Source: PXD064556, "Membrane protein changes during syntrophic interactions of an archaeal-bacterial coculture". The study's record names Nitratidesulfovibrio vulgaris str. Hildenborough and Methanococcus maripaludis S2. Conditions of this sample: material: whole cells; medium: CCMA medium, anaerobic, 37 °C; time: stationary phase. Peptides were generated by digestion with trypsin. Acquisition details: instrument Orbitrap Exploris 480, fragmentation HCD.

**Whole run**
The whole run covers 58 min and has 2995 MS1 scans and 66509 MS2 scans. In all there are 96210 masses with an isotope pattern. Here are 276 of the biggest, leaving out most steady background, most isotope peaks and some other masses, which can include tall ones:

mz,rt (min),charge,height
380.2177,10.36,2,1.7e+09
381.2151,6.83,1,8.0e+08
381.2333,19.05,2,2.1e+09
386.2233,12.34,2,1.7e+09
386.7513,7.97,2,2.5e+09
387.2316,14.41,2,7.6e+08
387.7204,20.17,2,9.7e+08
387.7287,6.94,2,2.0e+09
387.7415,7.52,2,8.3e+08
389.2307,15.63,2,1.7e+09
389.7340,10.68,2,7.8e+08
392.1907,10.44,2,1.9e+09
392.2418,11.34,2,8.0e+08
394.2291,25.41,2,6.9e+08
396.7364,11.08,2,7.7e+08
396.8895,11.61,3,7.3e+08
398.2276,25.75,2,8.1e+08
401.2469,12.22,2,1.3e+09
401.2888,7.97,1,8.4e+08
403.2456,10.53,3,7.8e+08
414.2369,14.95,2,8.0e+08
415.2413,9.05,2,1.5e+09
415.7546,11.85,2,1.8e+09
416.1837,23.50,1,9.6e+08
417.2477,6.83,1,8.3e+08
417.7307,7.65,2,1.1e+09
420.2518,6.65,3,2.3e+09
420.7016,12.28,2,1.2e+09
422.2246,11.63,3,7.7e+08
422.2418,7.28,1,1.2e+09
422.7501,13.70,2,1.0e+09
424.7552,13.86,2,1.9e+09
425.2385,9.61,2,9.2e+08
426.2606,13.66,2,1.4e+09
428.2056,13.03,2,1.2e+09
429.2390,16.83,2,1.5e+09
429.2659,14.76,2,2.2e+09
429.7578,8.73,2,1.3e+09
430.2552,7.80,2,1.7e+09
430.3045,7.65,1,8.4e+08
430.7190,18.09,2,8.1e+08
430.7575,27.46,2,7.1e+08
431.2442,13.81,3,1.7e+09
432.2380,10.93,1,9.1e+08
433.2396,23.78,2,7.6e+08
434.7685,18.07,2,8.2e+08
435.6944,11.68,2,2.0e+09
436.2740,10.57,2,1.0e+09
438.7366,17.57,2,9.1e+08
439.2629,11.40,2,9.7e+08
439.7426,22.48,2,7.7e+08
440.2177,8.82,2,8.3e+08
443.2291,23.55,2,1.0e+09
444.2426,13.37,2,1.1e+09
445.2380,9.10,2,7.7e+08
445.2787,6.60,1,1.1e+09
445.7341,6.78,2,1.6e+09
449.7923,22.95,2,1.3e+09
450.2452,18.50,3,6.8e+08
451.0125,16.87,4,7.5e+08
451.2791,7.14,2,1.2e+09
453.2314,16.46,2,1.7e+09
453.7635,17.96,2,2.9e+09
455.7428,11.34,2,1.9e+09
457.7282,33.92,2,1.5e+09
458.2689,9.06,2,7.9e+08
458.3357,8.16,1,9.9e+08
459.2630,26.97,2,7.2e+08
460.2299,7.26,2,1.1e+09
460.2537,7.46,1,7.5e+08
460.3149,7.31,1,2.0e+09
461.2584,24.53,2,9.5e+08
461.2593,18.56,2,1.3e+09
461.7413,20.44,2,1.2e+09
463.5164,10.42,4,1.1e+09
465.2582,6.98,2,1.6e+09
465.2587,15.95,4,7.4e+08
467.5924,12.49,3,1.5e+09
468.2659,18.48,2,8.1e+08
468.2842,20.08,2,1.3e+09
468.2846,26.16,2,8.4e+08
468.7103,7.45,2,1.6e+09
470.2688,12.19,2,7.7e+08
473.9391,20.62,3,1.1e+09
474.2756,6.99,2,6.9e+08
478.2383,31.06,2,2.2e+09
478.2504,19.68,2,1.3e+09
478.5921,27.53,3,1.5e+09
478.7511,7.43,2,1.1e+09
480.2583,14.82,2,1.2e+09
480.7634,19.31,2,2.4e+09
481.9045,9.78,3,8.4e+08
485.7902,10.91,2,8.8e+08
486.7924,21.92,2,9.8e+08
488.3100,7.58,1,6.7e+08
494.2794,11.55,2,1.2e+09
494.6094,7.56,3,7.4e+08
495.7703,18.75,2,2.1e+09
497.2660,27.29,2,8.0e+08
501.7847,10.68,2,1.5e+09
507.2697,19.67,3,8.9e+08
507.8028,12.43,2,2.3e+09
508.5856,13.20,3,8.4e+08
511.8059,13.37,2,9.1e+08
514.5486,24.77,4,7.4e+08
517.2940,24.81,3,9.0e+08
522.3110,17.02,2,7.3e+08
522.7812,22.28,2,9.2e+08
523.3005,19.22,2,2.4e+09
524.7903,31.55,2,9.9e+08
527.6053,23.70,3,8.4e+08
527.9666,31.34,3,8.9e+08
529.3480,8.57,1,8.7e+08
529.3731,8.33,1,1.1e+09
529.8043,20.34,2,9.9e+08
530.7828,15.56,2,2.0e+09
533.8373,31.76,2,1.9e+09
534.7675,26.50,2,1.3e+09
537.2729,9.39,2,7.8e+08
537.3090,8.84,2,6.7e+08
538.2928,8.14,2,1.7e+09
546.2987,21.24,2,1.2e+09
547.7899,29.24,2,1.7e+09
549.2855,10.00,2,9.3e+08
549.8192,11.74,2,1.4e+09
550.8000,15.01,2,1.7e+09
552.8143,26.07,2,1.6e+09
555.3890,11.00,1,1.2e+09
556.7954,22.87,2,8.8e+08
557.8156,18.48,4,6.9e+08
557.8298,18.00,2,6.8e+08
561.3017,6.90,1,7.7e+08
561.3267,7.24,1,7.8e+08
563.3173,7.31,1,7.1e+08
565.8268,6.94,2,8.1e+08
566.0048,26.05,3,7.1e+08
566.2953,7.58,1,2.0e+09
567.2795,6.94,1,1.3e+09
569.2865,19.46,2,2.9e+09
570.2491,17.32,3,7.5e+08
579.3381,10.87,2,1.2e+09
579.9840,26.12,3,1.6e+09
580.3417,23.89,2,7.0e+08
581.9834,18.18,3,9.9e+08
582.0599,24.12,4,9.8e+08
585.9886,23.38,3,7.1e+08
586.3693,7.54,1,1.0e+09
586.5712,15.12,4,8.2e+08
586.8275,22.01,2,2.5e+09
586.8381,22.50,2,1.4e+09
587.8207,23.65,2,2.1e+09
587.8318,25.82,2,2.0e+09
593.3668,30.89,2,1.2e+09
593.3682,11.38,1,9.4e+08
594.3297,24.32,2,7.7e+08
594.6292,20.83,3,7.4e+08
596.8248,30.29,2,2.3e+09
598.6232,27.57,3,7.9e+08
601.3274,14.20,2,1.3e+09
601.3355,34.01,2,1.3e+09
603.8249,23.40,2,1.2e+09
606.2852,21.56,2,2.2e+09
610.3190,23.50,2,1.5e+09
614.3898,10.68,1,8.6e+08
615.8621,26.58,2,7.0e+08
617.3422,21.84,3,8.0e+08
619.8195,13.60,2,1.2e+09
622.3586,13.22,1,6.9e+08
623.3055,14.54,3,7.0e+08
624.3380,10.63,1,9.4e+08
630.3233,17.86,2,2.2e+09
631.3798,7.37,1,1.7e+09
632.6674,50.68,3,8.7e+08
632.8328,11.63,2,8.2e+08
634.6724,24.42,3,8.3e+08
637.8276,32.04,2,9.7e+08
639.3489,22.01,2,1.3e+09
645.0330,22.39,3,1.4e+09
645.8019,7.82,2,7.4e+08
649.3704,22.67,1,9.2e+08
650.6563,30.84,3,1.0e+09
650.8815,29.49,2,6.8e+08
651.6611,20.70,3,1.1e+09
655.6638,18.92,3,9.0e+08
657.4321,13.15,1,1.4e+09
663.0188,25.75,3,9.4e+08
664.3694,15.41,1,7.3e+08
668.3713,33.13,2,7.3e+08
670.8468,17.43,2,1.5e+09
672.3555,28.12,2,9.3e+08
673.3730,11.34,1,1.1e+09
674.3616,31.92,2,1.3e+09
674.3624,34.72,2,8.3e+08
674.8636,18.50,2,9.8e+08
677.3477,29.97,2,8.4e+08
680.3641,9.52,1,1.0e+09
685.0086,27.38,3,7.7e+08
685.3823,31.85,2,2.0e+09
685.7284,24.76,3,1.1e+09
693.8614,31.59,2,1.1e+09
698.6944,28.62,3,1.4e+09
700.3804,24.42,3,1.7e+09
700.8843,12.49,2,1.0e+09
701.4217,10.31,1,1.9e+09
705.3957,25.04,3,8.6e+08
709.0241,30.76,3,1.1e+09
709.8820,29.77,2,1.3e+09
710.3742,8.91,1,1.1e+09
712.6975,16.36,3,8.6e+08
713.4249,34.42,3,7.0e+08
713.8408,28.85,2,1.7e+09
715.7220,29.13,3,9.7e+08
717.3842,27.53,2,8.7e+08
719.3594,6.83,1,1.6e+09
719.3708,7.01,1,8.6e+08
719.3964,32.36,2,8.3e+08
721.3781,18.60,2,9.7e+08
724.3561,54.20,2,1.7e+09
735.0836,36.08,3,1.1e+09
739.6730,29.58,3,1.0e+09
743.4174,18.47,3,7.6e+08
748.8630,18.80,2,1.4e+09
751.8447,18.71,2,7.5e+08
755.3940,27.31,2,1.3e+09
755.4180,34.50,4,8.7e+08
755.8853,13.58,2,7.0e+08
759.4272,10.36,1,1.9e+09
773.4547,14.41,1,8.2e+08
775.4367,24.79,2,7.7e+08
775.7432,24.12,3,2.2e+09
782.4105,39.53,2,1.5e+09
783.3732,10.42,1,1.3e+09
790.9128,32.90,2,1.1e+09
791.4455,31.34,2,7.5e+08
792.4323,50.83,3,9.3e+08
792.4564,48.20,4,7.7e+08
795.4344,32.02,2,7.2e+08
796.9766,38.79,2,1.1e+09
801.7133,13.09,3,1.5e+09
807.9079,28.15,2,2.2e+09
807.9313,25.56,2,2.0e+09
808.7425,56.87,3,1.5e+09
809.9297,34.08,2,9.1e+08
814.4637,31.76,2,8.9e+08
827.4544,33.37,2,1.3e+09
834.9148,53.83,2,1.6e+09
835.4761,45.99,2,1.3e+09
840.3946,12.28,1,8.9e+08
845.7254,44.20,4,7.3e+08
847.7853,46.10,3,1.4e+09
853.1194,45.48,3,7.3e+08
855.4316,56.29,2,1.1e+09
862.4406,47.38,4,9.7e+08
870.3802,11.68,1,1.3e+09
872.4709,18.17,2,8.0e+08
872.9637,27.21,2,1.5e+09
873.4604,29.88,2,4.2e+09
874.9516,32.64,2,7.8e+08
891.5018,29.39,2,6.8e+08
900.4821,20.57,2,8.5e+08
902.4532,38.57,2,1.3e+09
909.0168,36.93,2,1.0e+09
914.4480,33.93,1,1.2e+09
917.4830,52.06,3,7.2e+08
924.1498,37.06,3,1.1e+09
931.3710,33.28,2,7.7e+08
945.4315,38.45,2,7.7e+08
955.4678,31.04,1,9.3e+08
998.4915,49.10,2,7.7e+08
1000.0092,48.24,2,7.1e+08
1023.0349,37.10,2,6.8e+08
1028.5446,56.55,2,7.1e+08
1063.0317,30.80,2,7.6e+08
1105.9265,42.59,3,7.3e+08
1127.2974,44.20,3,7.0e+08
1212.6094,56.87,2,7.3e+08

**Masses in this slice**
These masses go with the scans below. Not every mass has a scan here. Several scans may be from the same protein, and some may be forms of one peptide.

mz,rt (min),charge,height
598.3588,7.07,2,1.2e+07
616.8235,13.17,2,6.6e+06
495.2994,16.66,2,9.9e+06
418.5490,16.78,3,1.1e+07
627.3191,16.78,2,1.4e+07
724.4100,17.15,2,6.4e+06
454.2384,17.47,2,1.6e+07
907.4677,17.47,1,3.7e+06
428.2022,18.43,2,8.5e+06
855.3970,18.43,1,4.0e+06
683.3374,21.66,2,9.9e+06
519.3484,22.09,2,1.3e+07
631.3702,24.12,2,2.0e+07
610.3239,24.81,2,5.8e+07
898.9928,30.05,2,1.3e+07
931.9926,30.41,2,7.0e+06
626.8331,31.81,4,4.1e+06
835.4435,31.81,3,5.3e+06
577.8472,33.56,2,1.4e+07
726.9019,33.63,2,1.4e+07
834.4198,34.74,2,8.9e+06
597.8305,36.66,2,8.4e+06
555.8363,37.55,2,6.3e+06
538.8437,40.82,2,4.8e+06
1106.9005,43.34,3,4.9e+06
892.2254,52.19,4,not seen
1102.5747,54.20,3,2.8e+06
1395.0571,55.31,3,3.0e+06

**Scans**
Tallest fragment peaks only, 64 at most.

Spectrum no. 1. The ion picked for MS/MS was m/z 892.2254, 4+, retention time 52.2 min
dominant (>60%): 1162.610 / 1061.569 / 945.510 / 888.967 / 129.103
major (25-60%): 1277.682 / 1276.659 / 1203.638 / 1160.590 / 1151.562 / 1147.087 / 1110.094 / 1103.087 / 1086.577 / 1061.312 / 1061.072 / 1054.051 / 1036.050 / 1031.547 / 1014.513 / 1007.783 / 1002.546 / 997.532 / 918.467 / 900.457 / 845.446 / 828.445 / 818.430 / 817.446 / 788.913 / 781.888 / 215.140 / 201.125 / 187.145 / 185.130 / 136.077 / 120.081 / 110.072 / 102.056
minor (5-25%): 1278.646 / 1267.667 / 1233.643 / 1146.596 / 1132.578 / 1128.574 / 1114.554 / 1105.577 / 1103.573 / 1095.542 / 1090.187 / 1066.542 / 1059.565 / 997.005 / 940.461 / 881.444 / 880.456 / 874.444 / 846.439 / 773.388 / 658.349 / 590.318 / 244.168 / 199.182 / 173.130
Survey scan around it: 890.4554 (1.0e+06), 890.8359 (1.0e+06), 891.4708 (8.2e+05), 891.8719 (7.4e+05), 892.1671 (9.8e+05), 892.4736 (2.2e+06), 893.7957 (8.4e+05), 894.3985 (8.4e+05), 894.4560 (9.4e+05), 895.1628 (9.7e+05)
Proposed peptide: MKSILDETIELSSDLISINSVNPTFGGIGEKEK with an M+1 precursor
Reliability: moderate
Close rivals: MKSILDETIEISSDLISINSVNPTFGGIGEKEK with an M+1 precursor - very weak
The I/L forms fit the peaks equally well.
Annotation, taking the likeliest candidate:
102.056,imm(E)
120.081,imm(F)
129.103,y1-H2O
590.318,y5
773.388,b14-NH3²⁺
781.888,b14²⁺
788.913,y15²⁺
817.446,y8
845.446,y16²⁺
880.456,y17-NH3²⁺
888.967,y17²⁺
900.457,b8-H2O
918.467,b8
945.510,y18²⁺
1014.513,b9-NH3
1031.547,b9
1059.565,y20²⁺
1086.577,b20-H2O²⁺
1103.087,y21²⁺
1146.596,y22²⁺
1160.590,b10
1162.610,y11
1267.667,y24²⁺
1276.659,y12

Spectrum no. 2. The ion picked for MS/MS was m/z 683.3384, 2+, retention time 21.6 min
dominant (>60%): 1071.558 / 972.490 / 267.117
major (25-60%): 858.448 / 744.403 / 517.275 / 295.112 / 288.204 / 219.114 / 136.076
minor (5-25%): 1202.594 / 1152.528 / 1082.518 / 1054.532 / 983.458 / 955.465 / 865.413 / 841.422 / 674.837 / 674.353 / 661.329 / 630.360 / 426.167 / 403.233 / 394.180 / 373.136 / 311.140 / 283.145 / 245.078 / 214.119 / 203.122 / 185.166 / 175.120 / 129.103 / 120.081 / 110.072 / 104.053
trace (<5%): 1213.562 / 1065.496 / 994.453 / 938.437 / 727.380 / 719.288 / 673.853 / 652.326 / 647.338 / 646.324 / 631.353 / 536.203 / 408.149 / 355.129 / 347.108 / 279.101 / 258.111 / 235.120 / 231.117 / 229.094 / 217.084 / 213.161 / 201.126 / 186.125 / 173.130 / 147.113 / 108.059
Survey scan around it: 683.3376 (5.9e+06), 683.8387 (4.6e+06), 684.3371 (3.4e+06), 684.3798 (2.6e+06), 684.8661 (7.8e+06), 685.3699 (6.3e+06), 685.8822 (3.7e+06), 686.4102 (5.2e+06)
Proposed peptide: YMVNNNINDIR
Reliability: very strong
Annotation:
104.053,imm(M)
136.076,imm(Y)
175.120,y1
186.125,internal VN-CO
203.122,internal MV-CO
214.119,internal VN
229.094,internal NN
231.117,internal MV
267.117,a2
288.204,y2
295.112,b2
394.180,b3
403.233,y3
517.275,y4
630.360,y5
719.288,b6-NH3
727.380,y6-NH3
744.403,y6
841.422,y7-NH3
858.448,y7
955.465,y8-NH3
972.490,y8
1054.532,y9-NH3
1071.558,y9
1202.594,y10

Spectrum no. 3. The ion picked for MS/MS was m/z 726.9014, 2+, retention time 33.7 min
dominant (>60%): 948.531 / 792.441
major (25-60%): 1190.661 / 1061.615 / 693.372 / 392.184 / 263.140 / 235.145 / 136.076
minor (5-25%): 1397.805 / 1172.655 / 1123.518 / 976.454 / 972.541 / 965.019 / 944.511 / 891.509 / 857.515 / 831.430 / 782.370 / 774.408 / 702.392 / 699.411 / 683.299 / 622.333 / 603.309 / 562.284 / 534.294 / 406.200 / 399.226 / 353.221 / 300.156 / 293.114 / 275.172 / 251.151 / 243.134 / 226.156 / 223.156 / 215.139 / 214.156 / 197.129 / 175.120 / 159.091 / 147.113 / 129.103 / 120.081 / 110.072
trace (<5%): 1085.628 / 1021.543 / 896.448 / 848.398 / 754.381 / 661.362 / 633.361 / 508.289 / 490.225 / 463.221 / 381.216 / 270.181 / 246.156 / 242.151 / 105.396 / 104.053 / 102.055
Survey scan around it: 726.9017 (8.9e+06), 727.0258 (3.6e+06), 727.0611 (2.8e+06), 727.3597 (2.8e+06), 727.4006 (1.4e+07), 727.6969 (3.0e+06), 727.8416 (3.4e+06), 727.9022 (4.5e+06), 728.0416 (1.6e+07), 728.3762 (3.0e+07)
Proposed peptide: VYELGVVANYVAR
Reliability: very strong
Annotation:
102.055,imm(E)
136.076,imm(Y)
175.120,y1
215.139,internal EL-CO
235.145,a2
243.134,internal EL
246.156,y2
263.140,b2
270.181,internal LGV
293.114,internal YE
300.156,internal ELG
392.184,b3
399.226,internal ELGV
406.200,internal YEL
463.221,internal YELG
508.289,y4
622.333,y5
633.361,a6
661.362,b6
693.372,y6
792.441,y7
891.509,y8
948.531,y9
1061.615,y10
1172.655,y11-H2O
1190.661,y11

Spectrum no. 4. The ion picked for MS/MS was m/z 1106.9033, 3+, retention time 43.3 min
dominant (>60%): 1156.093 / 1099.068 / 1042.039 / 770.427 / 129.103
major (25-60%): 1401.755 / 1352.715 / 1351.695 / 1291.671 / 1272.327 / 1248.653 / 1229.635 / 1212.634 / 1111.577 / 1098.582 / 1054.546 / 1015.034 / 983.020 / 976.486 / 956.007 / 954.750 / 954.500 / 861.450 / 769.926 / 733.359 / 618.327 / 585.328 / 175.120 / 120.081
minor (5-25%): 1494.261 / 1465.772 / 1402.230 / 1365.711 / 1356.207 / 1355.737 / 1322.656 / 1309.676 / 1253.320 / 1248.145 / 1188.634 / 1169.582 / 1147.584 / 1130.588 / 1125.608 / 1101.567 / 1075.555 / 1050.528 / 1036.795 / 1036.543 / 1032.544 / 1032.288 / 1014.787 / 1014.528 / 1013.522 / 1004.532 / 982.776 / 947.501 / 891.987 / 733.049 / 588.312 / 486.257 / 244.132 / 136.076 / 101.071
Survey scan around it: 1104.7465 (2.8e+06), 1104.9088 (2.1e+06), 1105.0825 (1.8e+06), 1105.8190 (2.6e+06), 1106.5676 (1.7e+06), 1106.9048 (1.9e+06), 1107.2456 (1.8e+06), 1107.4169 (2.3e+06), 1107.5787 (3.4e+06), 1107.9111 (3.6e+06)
Proposed peptide: no reliable match

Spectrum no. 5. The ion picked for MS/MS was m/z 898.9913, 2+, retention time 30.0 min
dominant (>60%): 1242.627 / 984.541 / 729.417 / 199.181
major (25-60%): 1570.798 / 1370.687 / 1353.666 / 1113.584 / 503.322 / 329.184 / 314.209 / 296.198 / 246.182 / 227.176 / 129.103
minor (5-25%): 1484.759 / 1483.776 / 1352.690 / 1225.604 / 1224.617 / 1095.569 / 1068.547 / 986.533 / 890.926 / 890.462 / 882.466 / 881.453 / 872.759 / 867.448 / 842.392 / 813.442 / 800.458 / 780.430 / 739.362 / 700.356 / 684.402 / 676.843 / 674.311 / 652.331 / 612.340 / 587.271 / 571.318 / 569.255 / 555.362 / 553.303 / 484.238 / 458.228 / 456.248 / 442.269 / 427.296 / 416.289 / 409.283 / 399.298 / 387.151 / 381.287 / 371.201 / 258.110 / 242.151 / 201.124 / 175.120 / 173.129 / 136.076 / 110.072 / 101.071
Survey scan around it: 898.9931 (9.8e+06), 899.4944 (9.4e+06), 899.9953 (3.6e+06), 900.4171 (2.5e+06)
Proposed peptide: LISLQEESPAPESGLKV
Reliability: very strong
Annotation:
101.071,imm(Q)
173.129,internal IS-CO
199.181,a2
201.124,internal IS
227.176,b2
242.151,internal LQ
246.182,y2
258.110,internal QE
296.198,b3-H2O
314.209,b3
329.184,internal SLQ
387.151,internal QEE
399.298,a4
409.283,b4-H2O
416.289,y4
427.296,b4
442.269,internal ISLQ
458.228,internal SLQE
503.322,y5
612.340,internal PESGLK
676.843,y13-H2O²⁺
684.402,b6
729.417,y7
800.458,y8
813.442,b7
882.466,b8-H2O
984.541,y10
1095.569,y11-H2O
1113.584,y11
1224.617,y12-H2O
1225.604,y12-NH3
1242.627,y12
1353.666,y13-NH3
1370.687,y13
1483.776,y14
1570.798,y15

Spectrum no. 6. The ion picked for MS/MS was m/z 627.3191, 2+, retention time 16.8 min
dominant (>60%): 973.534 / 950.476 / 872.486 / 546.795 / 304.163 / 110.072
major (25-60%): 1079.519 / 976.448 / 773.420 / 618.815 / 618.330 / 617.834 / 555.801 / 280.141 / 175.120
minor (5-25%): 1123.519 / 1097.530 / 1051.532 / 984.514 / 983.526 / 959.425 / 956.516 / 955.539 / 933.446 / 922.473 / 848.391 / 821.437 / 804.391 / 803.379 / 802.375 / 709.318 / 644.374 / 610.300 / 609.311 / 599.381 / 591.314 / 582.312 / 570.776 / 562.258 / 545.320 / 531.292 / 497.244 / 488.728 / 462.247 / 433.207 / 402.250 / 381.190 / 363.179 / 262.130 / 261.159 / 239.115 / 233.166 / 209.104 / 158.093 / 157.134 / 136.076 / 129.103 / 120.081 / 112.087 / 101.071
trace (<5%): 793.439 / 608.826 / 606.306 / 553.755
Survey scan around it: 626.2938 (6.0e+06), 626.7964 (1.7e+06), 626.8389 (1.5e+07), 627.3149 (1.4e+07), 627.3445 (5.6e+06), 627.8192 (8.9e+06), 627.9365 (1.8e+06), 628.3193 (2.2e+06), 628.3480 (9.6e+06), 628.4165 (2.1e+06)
Proposed peptide: IFQRFEEER
Reliability: very strong
Annotation:
101.071,imm(Q)
112.087,imm(R-NH3)
120.081,imm(F)
158.093,y1-NH3
175.120,y1
233.166,a2
261.159,b2
304.163,y2
433.207,y3
488.728,y7-NH3²⁺
497.244,y7²⁺
545.320,b4
562.258,y8-NH3²⁺
570.776,y8²⁺
709.318,y5
793.439,a6
821.437,b6
848.391,y6-NH3
933.446,b7-NH3
950.476,b7
976.448,y7-NH3
1051.532,a8
1079.519,b8
1123.519,y8-NH3
Probable second peptide in the scan: AAHTVEIENLR, charge 2, m/z 626.84; its peaks: b3 280.141, b4 381.190, y3 402.250, y4 531.292, y5 644.374, y6 773.420, y7 872.486, y8 973.534

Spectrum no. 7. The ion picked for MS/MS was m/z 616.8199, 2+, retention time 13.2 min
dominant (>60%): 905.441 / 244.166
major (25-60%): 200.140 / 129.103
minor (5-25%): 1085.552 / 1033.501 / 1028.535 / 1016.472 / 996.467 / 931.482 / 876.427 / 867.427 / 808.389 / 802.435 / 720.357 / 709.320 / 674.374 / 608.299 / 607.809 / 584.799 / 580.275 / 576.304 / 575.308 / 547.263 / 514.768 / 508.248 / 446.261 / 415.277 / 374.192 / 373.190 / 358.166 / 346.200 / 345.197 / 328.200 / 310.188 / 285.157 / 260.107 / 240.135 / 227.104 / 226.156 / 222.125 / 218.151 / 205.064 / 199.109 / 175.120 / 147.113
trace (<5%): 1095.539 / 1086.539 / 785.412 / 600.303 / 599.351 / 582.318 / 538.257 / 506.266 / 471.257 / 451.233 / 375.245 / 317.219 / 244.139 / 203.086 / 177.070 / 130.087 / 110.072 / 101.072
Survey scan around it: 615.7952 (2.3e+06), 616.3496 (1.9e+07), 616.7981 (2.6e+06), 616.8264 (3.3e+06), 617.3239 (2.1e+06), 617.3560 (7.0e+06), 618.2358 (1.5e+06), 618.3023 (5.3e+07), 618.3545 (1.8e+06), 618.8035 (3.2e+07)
Proposed peptide: AKQPVEEFER
Reliability: very strong
Annotation:
101.072,imm(Q)
175.120,y1
200.140,b2
310.188,b3-H2O
328.200,b3
451.233,y3
508.248,y8-H2O²⁺
580.275,y4
607.809,p-H2O²⁺
709.320,y5
808.389,y6
905.441,y7
1016.472,y8-NH3
1033.501,y8
Probable second peptide in the scan: M(ox)GPEQVEEVAK, charge 2, m/z 616.79; its peaks: y1 147.113, b2 205.064, y2 218.151, y3 317.219, y4 446.261, y5 575.308, y6 674.374, y7 802.435, y8 931.482, y9 1028.535, y10 1085.552

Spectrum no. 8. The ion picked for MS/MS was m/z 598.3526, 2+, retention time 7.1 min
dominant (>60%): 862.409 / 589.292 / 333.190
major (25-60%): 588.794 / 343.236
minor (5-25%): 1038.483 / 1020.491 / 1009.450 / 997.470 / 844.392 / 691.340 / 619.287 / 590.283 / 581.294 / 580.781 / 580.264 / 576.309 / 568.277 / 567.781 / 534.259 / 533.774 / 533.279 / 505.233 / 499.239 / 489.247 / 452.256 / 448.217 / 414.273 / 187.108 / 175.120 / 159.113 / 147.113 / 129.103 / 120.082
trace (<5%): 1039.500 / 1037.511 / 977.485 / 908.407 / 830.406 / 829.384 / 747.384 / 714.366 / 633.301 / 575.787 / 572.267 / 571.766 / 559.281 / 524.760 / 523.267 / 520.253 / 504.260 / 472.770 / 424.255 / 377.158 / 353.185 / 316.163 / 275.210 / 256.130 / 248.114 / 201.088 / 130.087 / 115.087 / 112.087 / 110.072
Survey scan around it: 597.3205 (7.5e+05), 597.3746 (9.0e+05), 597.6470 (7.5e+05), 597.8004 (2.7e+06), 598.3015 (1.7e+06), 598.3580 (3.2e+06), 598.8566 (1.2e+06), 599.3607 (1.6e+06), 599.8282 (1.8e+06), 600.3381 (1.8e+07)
Proposed peptide: not identified

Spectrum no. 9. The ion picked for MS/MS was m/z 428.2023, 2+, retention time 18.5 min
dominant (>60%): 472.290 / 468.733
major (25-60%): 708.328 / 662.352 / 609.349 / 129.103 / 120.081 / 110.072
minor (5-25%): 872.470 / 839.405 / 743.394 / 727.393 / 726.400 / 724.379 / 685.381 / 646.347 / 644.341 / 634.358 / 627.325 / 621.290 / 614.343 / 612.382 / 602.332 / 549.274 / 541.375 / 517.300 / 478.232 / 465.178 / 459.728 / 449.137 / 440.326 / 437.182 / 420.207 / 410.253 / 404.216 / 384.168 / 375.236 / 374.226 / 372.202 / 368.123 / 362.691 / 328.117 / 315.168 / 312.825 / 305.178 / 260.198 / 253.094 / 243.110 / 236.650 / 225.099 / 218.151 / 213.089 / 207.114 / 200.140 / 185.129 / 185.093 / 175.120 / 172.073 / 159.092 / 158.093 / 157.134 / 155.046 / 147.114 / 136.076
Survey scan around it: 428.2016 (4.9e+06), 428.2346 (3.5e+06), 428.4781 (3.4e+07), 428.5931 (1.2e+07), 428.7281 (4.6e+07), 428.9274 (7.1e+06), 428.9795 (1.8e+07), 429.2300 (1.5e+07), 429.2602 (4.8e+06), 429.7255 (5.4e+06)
Proposed peptide: FSDMDIK
Reliability: strong
Annotation:
120.081,imm(F)
129.103,y1-H2O
147.114,y1
207.114,a2
260.198,y2
621.290,y5
708.328,y6
Probable second peptide in the scan: LAKEYGIPDDHPSLR, charge 4, m/z 428.48; its peaks: y1 175.120, b2 185.129, y3 375.236, y4 472.290, y5 609.349, b6 662.352, y7 839.405

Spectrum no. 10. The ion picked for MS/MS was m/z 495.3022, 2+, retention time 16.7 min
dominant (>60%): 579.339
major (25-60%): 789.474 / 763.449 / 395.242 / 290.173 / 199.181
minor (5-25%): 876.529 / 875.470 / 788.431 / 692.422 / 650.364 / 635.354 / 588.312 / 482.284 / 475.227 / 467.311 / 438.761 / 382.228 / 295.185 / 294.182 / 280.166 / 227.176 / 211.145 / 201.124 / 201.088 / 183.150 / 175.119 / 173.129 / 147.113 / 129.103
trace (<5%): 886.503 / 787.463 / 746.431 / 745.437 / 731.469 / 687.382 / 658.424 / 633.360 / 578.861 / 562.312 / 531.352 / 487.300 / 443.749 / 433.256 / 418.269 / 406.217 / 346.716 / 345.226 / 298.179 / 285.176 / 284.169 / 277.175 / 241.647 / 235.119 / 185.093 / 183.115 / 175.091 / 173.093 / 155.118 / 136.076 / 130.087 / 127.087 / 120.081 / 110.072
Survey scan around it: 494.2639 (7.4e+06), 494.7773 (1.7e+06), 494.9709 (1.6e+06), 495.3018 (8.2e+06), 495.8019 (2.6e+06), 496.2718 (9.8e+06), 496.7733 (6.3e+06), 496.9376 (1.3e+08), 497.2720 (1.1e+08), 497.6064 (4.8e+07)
Proposed peptide: LSPLPHGIR
Reliability: very strong
Annotation:
110.072,imm(H)
173.129,a2
175.119,y1
183.115,b2-H2O
183.150,internal PL-CO
185.093,internal SP
201.124,b2
211.145,internal PL
235.119,internal PH
241.647,y4²⁺
280.166,b3-H2O
290.173,y5²⁺
298.179,b3
345.226,y3
346.716,y6²⁺
395.242,y7²⁺
438.761,y8²⁺
482.284,y4
562.312,y5-NH3
579.339,y5
692.422,y6
789.474,y7

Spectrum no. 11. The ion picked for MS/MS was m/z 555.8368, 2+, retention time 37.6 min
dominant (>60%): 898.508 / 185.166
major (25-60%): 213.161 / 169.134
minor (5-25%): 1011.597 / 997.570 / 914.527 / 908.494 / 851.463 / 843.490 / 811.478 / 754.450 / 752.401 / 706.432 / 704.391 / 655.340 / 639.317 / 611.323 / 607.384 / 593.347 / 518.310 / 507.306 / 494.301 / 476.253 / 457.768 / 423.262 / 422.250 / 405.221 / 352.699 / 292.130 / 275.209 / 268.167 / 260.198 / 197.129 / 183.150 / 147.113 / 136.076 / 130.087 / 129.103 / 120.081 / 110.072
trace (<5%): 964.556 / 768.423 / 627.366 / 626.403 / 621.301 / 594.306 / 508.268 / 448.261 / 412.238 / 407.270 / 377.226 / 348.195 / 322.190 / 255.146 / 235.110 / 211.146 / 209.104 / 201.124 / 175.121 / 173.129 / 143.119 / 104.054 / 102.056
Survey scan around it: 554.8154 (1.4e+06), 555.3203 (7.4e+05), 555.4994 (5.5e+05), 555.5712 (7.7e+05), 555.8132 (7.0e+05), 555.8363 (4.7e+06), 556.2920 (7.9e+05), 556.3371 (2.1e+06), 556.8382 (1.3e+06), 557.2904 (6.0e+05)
Proposed peptide: VLSGFIAYLK
Reliability: very strong
Annotation:
120.081,imm(F)
129.103,y1-H2O
130.087,y1-NH3
136.076,imm(Y)
147.113,y1
173.129,internal LS-CO
185.166,a2
201.124,internal LS
213.161,b2
235.110,internal AY
260.198,y2
292.130,internal SGF
348.195,internal IAY
423.262,y3
494.301,y4
607.384,y5
754.450,y6
811.478,y7
851.463,b8
898.508,y8
964.556,b9
1011.597,y9

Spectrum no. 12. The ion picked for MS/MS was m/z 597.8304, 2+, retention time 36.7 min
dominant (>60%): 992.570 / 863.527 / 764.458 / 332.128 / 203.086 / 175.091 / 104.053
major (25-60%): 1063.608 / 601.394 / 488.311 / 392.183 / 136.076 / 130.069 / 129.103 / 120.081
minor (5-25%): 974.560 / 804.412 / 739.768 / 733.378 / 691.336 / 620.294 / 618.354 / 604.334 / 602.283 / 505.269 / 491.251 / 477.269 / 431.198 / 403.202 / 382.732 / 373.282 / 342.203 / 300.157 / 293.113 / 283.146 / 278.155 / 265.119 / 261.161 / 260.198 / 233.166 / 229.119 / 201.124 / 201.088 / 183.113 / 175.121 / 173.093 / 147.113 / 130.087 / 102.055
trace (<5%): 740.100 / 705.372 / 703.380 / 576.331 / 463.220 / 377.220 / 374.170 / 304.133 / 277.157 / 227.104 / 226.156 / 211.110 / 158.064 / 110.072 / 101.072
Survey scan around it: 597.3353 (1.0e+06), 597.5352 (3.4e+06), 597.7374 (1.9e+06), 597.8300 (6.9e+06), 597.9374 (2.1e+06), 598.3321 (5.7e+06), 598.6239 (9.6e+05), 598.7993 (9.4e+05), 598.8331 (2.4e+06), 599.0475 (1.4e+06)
Proposed peptide: MAEVYLDILK
Reliability: very strong
Annotation:
102.055,imm(E)
104.053,imm(M)
129.103,y1-H2O
130.087,y1-NH3
136.076,imm(Y)
147.113,y1
173.093,internal AE-CO
175.091,a2
201.088,internal AE
201.124,internal EV-CO
203.086,b2
211.110,internal EV-H2O
229.119,internal EV
260.198,y2
277.157,internal YL
300.157,internal AEV
304.133,a3
332.128,b3
342.203,internal LDI
373.282,y3
374.170,internal EVY-H2O
382.732,y6²⁺
392.183,internal EVY
403.202,a4
431.198,b4
463.220,internal AEVY
488.311,y4
491.251,internal VYLD
505.269,internal EVYL
601.394,y5
764.458,y6
863.527,y7
974.560,y8-H2O
992.570,y8
1063.608,y9

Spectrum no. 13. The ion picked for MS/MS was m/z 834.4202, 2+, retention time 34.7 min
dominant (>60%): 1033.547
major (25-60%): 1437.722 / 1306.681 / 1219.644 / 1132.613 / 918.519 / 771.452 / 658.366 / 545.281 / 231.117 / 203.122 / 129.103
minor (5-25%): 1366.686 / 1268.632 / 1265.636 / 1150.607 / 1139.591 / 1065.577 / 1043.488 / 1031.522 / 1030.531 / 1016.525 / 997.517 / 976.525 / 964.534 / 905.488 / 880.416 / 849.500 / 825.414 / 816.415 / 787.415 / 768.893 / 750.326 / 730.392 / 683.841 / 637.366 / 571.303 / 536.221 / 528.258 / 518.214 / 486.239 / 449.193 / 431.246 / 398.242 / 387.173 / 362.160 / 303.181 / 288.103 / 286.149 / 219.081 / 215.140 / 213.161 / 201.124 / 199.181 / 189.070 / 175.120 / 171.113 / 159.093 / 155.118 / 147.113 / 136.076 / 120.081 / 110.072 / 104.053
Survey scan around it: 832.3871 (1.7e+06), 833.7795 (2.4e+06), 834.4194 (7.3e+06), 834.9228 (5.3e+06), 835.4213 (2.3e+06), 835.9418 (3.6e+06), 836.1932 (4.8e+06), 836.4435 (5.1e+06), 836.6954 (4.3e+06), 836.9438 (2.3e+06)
Proposed peptide: VMMSSVDFIINQQR
Reliability: very strong
Annotation:
104.053,imm(M)
120.081,imm(F)
175.120,y1
203.122,a2
219.081,internal MS
231.117,b2
286.149,y2-NH3
303.181,y2
362.160,b3
449.193,b4
518.214,b5-H2O
528.258,y4-NH3
536.221,b5
545.281,y4
658.366,y5
750.326,b7
771.452,y6
825.414,p-H2O²⁺
918.519,y7
1016.525,y8-NH3
1033.547,y8
1132.613,y9
1219.644,y10
1306.681,y11
1437.722,y12

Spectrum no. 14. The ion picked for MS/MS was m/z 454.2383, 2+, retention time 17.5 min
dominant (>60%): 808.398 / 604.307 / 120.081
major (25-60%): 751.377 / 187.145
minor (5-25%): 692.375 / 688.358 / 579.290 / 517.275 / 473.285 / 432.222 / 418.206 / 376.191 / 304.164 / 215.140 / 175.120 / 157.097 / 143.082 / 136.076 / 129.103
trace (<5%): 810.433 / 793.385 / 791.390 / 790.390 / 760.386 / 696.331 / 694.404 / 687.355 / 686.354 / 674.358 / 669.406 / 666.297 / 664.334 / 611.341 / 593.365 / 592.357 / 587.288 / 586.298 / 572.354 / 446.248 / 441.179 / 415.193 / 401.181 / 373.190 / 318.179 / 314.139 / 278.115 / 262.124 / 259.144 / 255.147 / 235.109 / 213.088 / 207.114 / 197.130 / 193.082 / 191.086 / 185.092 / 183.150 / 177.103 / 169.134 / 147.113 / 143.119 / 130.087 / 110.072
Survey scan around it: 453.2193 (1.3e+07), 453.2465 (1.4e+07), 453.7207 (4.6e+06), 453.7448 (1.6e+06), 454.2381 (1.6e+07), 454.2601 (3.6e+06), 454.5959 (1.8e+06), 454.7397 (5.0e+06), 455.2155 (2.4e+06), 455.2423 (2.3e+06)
Proposed peptide: VGFSVNER
Reliability: very strong
Annotation:
120.081,imm(F)
129.103,a2
157.097,b2
175.120,y1
207.114,internal FS-CO
235.109,internal FS
259.144,y4²⁺
304.164,b3
373.190,b4-H2O
376.191,y6²⁺
401.181,y3-NH3
418.206,y3
517.275,y4
586.298,b6-H2O
587.288,b6-NH3
604.307,b6
751.377,y6
790.390,y7-H2O
808.398,y7

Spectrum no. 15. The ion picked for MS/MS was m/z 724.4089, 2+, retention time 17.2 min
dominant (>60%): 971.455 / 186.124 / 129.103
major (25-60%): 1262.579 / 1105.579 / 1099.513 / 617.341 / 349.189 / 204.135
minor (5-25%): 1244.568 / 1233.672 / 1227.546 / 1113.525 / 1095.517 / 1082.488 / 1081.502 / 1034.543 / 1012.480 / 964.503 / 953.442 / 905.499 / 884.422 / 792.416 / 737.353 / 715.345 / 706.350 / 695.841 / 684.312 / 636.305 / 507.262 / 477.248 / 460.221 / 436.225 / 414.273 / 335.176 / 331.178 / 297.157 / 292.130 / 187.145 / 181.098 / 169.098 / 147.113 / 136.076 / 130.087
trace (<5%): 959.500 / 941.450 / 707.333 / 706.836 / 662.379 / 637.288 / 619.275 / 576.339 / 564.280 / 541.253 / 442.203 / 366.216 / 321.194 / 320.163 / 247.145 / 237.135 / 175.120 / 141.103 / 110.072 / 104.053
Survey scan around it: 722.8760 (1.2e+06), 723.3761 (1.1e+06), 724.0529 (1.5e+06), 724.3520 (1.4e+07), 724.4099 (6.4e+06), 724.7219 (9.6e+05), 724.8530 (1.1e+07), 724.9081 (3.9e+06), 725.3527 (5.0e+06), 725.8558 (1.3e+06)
Proposed peptide: TIKAELSESTLQK
Reliability: very strong
Annotation:
129.103,y1-H2O
130.087,y1-NH3
147.113,y1
187.145,a2
414.273,b4
576.339,y5
617.341,y11²⁺
792.416,y7
905.499,y8
959.500,b9
1034.543,y9
1105.579,y10
1233.672,y11
Probable second peptide in the scan: GKYQSFTEATMGK, charge 2, m/z 724.35; its peaks: b2 186.124, y2 204.135, y3 335.176, b3 349.189, y4 436.225, b4 477.248, y5 507.262, b5 564.280, y6 636.305, y7 737.353, y8 884.422, y9 971.455, b9 1012.480, y10 1099.513, b10 1113.525, b11 1244.568, y11 1262.579

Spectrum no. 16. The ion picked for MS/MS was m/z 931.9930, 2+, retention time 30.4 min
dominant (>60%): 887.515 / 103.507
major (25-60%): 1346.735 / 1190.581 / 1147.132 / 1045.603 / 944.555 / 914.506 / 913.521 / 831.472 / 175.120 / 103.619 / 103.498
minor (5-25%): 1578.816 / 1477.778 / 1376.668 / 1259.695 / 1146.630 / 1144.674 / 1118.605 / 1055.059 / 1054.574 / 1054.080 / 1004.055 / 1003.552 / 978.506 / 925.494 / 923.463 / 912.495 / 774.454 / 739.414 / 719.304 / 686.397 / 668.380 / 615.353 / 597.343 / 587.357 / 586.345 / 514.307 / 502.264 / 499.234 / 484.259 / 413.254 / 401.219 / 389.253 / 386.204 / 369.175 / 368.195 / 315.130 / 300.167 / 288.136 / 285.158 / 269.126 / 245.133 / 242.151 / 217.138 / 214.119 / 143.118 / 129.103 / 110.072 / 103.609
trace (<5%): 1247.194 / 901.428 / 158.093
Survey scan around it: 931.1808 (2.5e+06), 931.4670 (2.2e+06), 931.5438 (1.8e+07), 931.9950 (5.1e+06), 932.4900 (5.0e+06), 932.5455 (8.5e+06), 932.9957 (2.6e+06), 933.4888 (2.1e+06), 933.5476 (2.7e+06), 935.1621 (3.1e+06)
Proposed peptide: VNATMSDVTLGGNTITIR
Reliability: very strong
Annotation:
158.093,y1-NH3
175.120,y1
214.119,b2
285.158,b3
368.195,b4-H2O
369.175,b4-NH3
386.204,b4
389.253,y3
499.234,b5-H2O
719.304,b7
774.454,y7
831.472,y8
944.555,y9
1045.603,y10
1144.674,y11
1259.695,y12
1346.735,y13
1477.778,y14
1578.816,y15

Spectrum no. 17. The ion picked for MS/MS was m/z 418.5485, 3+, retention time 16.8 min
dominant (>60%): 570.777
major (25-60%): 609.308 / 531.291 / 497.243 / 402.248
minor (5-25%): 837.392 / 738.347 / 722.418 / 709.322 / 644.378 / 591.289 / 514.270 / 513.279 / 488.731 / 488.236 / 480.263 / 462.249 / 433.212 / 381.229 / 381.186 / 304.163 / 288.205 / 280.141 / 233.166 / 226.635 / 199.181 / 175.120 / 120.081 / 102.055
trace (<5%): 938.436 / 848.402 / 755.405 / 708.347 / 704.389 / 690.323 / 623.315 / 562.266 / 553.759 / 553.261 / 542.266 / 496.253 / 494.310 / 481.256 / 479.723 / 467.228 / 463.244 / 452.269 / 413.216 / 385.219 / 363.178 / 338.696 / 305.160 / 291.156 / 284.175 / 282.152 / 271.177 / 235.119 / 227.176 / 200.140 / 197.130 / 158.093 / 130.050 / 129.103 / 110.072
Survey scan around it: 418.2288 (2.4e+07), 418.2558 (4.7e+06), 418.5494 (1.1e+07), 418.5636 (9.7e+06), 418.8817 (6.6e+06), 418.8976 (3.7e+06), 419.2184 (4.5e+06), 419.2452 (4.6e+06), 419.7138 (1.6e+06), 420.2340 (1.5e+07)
Same neutral mass as scan 6, in a different charge state and at about the same time. Shared peaks include scan 6's y1, y2, y5, y7²⁺ and y8²⁺.
Proposed peptide: IFQRFEEER
Reliability: very strong
Annotation:
102.055,imm(E)
120.081,imm(F)
158.093,y1-NH3
175.120,y1
233.166,a2
304.163,y2
467.228,b7-NH3²⁺
488.236,y7-H2O²⁺
488.731,y7-NH3²⁺
497.243,y7²⁺
562.266,y8-NH3²⁺
570.777,y8²⁺
709.322,y5
Probable second peptide in the scan: AAHTVEIENLR, charge 3, m/z 418.23; its peaks: b3 280.141, y2 288.205, y3 402.248, y4 531.291, y5 644.378

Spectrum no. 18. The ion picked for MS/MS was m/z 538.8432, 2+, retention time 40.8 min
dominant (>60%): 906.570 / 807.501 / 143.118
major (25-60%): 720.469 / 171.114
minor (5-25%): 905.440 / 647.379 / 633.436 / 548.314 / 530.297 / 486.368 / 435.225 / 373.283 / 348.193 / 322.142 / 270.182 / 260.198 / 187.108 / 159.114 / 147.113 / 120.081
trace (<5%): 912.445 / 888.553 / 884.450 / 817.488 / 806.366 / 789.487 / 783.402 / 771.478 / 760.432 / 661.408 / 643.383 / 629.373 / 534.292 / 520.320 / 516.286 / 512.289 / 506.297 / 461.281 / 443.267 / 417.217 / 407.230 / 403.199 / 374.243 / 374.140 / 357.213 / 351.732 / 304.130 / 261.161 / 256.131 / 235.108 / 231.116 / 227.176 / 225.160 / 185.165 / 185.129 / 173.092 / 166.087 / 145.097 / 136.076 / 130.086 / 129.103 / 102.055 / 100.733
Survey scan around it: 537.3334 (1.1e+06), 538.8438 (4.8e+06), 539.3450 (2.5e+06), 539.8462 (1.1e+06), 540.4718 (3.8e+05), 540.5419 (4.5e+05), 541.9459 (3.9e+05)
Proposed peptide: GIVSSFLLLK
Reliability: very strong
Annotation:
120.081,imm(F)
129.103,y1-H2O
130.086,y1-NH3
143.118,a2
147.113,y1
159.114,internal VS-CO
171.114,b2
187.108,internal VS
227.176,internal LL
235.108,internal SF
260.198,y2
261.161,internal FL
270.182,b3
304.130,internal SSF-H2O
322.142,internal SSF
348.193,internal SFL
351.732,y6-H2O²⁺
357.213,b4
373.283,y3
374.243,internal FLL
435.225,internal SSFL
461.281,internal SFLL
486.368,y4
633.436,y5
720.469,y6
789.487,y7-H2O
807.501,y7
817.488,b8
888.553,y8-H2O
906.570,y8

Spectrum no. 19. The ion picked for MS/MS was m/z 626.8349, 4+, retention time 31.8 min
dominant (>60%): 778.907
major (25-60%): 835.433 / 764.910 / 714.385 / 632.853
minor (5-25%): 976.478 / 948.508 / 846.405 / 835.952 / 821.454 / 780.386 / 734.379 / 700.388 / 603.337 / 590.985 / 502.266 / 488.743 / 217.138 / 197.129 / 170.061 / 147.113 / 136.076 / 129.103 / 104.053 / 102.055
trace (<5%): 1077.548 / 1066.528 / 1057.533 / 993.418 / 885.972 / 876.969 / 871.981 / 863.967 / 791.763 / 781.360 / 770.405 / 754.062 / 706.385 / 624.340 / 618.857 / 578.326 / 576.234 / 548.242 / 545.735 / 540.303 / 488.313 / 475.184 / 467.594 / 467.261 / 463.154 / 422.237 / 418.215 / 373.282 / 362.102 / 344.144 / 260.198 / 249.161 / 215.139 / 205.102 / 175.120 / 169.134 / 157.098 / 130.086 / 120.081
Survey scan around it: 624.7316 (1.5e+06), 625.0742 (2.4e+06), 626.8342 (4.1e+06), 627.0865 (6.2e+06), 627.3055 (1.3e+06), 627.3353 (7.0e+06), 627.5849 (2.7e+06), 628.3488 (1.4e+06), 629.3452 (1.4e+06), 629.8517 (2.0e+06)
Proposed peptide: MITRPGRPGIQGYEITMDDLIK
Reliability: very strong
Annotation:
102.055,imm(E)
104.053,imm(M)
129.103,y1-H2O
130.086,y1-NH3
136.076,imm(Y)
147.113,y1
197.129,internal IT-H2O
215.139,internal IT
217.138,a2
260.198,y2
344.144,internal DDL
362.102,internal MDD
373.282,y3
418.215,y7²⁺
422.237,b12³⁺
463.154,internal TMDD
475.184,internal MDDL
488.313,y4
590.985,b16³⁺
603.337,y5
624.340,b12-NH3²⁺
632.853,b12²⁺
714.385,b13²⁺
734.379,y6
754.062,y20³⁺
778.907,b14²⁺
791.763,y21³⁺
835.433,y7
876.969,b16-H2O²⁺
885.972,b16²⁺
948.508,y8
1066.528,b19²⁺
1077.548,y9

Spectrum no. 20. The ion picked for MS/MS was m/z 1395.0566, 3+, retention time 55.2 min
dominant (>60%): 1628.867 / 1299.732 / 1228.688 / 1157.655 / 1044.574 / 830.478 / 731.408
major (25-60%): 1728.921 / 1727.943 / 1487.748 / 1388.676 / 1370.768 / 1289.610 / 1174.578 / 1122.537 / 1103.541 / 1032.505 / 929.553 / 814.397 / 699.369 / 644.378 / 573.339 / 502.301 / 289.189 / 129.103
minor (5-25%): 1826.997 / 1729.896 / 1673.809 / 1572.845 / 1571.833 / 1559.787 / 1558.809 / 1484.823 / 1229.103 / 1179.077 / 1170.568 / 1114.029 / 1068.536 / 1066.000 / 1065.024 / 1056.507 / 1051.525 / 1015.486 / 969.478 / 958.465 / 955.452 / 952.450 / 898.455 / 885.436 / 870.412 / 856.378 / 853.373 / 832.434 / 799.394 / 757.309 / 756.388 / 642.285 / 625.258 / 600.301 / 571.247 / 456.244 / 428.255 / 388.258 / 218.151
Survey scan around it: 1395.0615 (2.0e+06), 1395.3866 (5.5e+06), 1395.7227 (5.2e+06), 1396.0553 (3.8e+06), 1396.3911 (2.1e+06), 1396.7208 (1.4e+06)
Proposed peptide: unidentified

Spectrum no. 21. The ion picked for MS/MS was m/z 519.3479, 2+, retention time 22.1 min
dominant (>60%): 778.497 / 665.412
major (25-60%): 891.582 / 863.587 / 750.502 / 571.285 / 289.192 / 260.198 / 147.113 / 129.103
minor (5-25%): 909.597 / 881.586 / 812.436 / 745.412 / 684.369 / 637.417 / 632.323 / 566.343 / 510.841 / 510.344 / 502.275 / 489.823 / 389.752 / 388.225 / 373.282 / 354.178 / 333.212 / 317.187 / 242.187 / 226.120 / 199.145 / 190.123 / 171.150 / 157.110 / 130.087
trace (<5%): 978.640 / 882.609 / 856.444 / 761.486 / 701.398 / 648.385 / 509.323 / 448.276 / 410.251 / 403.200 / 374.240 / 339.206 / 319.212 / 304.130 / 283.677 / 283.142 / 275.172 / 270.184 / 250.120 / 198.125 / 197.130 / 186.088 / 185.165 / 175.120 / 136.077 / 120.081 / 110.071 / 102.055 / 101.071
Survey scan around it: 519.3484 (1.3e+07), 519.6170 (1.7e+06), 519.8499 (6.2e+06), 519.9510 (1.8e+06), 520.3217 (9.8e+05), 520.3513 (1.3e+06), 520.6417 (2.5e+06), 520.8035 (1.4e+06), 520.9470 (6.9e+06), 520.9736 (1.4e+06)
Proposed peptide: RPGVVGVLLK
Reliability: very strong
Annotation:
129.103,y1-H2O
130.087,y1-NH3
147.113,y1
171.150,internal VV-CO
199.145,internal VV
242.187,y2-H2O
260.198,y2
270.184,internal GVL
283.677,b6²⁺
333.212,b7²⁺
373.282,y3
389.752,b8²⁺
410.251,b4
509.323,b5
510.344,p-H2O²⁺
566.343,b6
637.417,a7
648.385,b7-NH3
665.412,b7
750.502,a8
778.497,b8
863.587,a9
881.586,y9
891.582,b9
Probable second peptide in the scan: RLEGDLQIEEVGAK, charge 3, m/z 519.62; its peaks: y3 275.172, y4 374.240, b5 571.285, b6 684.369, y7 745.412, b7 812.436

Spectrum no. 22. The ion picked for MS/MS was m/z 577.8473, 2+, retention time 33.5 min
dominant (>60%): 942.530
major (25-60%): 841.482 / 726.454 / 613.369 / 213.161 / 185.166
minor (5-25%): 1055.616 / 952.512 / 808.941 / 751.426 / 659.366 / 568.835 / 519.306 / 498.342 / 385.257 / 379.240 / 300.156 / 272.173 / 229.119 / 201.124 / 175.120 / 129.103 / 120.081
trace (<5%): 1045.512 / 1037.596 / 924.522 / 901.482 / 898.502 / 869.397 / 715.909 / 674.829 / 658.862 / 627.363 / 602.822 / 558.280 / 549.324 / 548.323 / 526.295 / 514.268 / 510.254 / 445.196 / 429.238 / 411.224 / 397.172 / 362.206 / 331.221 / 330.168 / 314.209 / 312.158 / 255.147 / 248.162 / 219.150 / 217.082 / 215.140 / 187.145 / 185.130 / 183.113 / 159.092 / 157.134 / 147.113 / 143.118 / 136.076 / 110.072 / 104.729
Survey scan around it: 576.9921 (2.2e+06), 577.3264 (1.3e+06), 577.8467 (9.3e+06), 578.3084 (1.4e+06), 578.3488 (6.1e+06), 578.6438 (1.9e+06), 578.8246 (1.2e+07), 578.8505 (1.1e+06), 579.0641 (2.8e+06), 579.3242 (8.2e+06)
Proposed peptide: VLTDIDLLPR
Reliability: very strong
Annotation:
175.120,y1
185.166,a2
187.145,internal LT-CO
201.124,internal DI-CO
213.161,b2
215.140,internal LT
217.082,internal TD
229.119,internal DI
255.147,y2-NH3
272.173,y2
312.158,internal LTD-H2O
314.209,b3
330.168,internal LTD
385.257,y3
411.224,b4-H2O
429.238,b4
445.196,internal TDID
498.342,y4
519.306,y9-H2O²⁺
568.835,p-H2O²⁺
613.369,y5
726.454,y6
841.482,y7
924.522,y8-H2O
942.530,y8
1037.596,y9-H2O
1055.616,y9

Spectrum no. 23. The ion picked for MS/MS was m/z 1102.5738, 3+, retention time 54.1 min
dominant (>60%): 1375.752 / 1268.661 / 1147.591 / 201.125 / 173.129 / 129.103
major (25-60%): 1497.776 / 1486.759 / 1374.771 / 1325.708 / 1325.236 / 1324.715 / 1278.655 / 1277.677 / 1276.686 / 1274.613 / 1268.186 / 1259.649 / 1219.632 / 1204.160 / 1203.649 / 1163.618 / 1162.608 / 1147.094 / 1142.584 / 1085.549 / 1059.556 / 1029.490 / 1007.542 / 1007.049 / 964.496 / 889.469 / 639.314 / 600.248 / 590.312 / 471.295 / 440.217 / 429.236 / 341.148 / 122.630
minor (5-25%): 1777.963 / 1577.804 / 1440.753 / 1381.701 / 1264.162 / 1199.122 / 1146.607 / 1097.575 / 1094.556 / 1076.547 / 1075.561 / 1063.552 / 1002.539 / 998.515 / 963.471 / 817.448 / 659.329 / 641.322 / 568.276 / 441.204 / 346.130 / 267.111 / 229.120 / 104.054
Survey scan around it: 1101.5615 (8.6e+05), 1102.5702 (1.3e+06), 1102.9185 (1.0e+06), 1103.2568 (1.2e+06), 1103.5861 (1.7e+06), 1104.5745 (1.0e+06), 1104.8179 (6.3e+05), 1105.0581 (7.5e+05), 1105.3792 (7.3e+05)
Proposed peptide: SILDETIELSSDLISINSVNPTFGGIGEKEK
Reliability: moderate
Close rivals: SILDETIEISSDLISINSVNPTFGGIGEKEK - very weak
The I/L forms fit the peaks equally well.
Annotation, taking the likeliest candidate:
129.103,y1-H2O
173.129,a2
201.125,b2
429.236,b4
590.312,y5
641.322,b6-H2O
659.329,b6
817.448,y8
964.496,y9
1059.556,y20²⁺
1094.556,y21-NH3²⁺
1146.607,y22²⁺
1162.608,y11
1163.618,y11 iso1
1259.649,y12-NH3

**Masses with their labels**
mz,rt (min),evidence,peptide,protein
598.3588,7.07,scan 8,unassigned,-
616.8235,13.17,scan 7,AKQPVEEFER,Type II secretion system protein putative subunit 1 (Q6M177)
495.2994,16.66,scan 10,LSPLPHGIR,hdrC
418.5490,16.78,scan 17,IFQRFEEER,hdrC
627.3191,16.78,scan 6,IFQRFEEER,hdrC
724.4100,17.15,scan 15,TIKAELSESTLQK,Type II secretion system protein putative subunit 1 (Q6M177)
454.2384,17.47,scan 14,VGFSVNER,Type II secretion system protein putative subunit 1 (Q6M177)
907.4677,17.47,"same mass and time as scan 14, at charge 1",VGFSVNER,Type II secretion system protein putative subunit 1 (Q6M177)
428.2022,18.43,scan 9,FSDMDIK,Type II secretion system protein putative subunit 1 (Q6M177)
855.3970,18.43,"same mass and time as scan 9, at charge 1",FSDMDIK,Type II secretion system protein putative subunit 1 (Q6M177)
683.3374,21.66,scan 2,YMVNNNINDIR,Type II secretion system protein putative subunit 1 (Q6M177)
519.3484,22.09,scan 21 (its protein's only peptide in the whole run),RPGVVGVLLK,Uncharacterized protein (Q72E68) (rests on one peptide)
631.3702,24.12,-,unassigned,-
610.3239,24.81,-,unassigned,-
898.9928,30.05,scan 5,LISLQEESPAPESGLKV,Tir chaperone family protein (Q729N8)
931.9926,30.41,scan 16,VNATMSDVTLGGNTITIR,Type II secretion system protein putative subunit 1 (Q6M177)
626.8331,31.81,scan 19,MITRPGRPGIQGYEITMDDLIK,Type II secretion system protein putative subunit 1 (Q6M177)
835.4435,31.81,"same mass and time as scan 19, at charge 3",MITRPGRPGIQGYEITMDDLIK,Type II secretion system protein putative subunit 1 (Q6M177)
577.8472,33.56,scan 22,VLTDIDLLPR,hdrC
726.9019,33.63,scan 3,VYELGVVANYVAR,hdrC
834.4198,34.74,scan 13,VMMSSVDFIINQQR,Type II secretion system protein putative subunit 1 (Q6M177)
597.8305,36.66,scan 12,MAEVYLDILK,MMP1398
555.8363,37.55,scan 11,VLSGFIAYLK,Tir chaperone family protein (Q729N8)
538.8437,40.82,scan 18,GIVSSFLLLK,MMP1398
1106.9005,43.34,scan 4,unassigned,-
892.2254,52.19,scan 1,MKSILDETIELSSDLISINSVNPTFGGIGEKEK with an M+1 precursor (I or L uncertain),MMP1398
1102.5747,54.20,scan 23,SILDETIELSSDLISINSVNPTFGGIGEKEK (I or L uncertain),MMP1398
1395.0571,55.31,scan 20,unassigned,-

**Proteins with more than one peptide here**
- Scans 1, 12, 18 and 23: 4 peptides of Uncharacterized metallohydrolase MMP1398 (MMP1398, Q6LXF3, Methanococcus maripaludis). These scans cover residues 1-33, 125-134 and 406-415 of its 415 residues.
- Scans 2, 7, 9, 13, 14, 15, 16 and 19: 8 peptides of Type II secretion system protein putative subunit 1 (MMP0040, Q6M177, Methanococcus maripaludis). These scans cover residues 46-63, 110-129, 244-261, 348-369, 429-442 and 517-527 of its 549 residues.
- Scans 3, 6, 10, 17 and 22: 4 peptides of Heterodisulfide reductase, C subunit (hdrC, Q729E7, Nitratidesulfovibrio vulgaris). These scans cover residues 128-140, 144-153, 160-168 and 176-184 of its 186 residues.
- Scans 5 and 11: 2 peptides of Tir chaperone family protein (DVU_2312, Q729N8, Nitratidesulfovibrio vulgaris). These scans cover residues 117-126 and 139-155 of its 155 residues.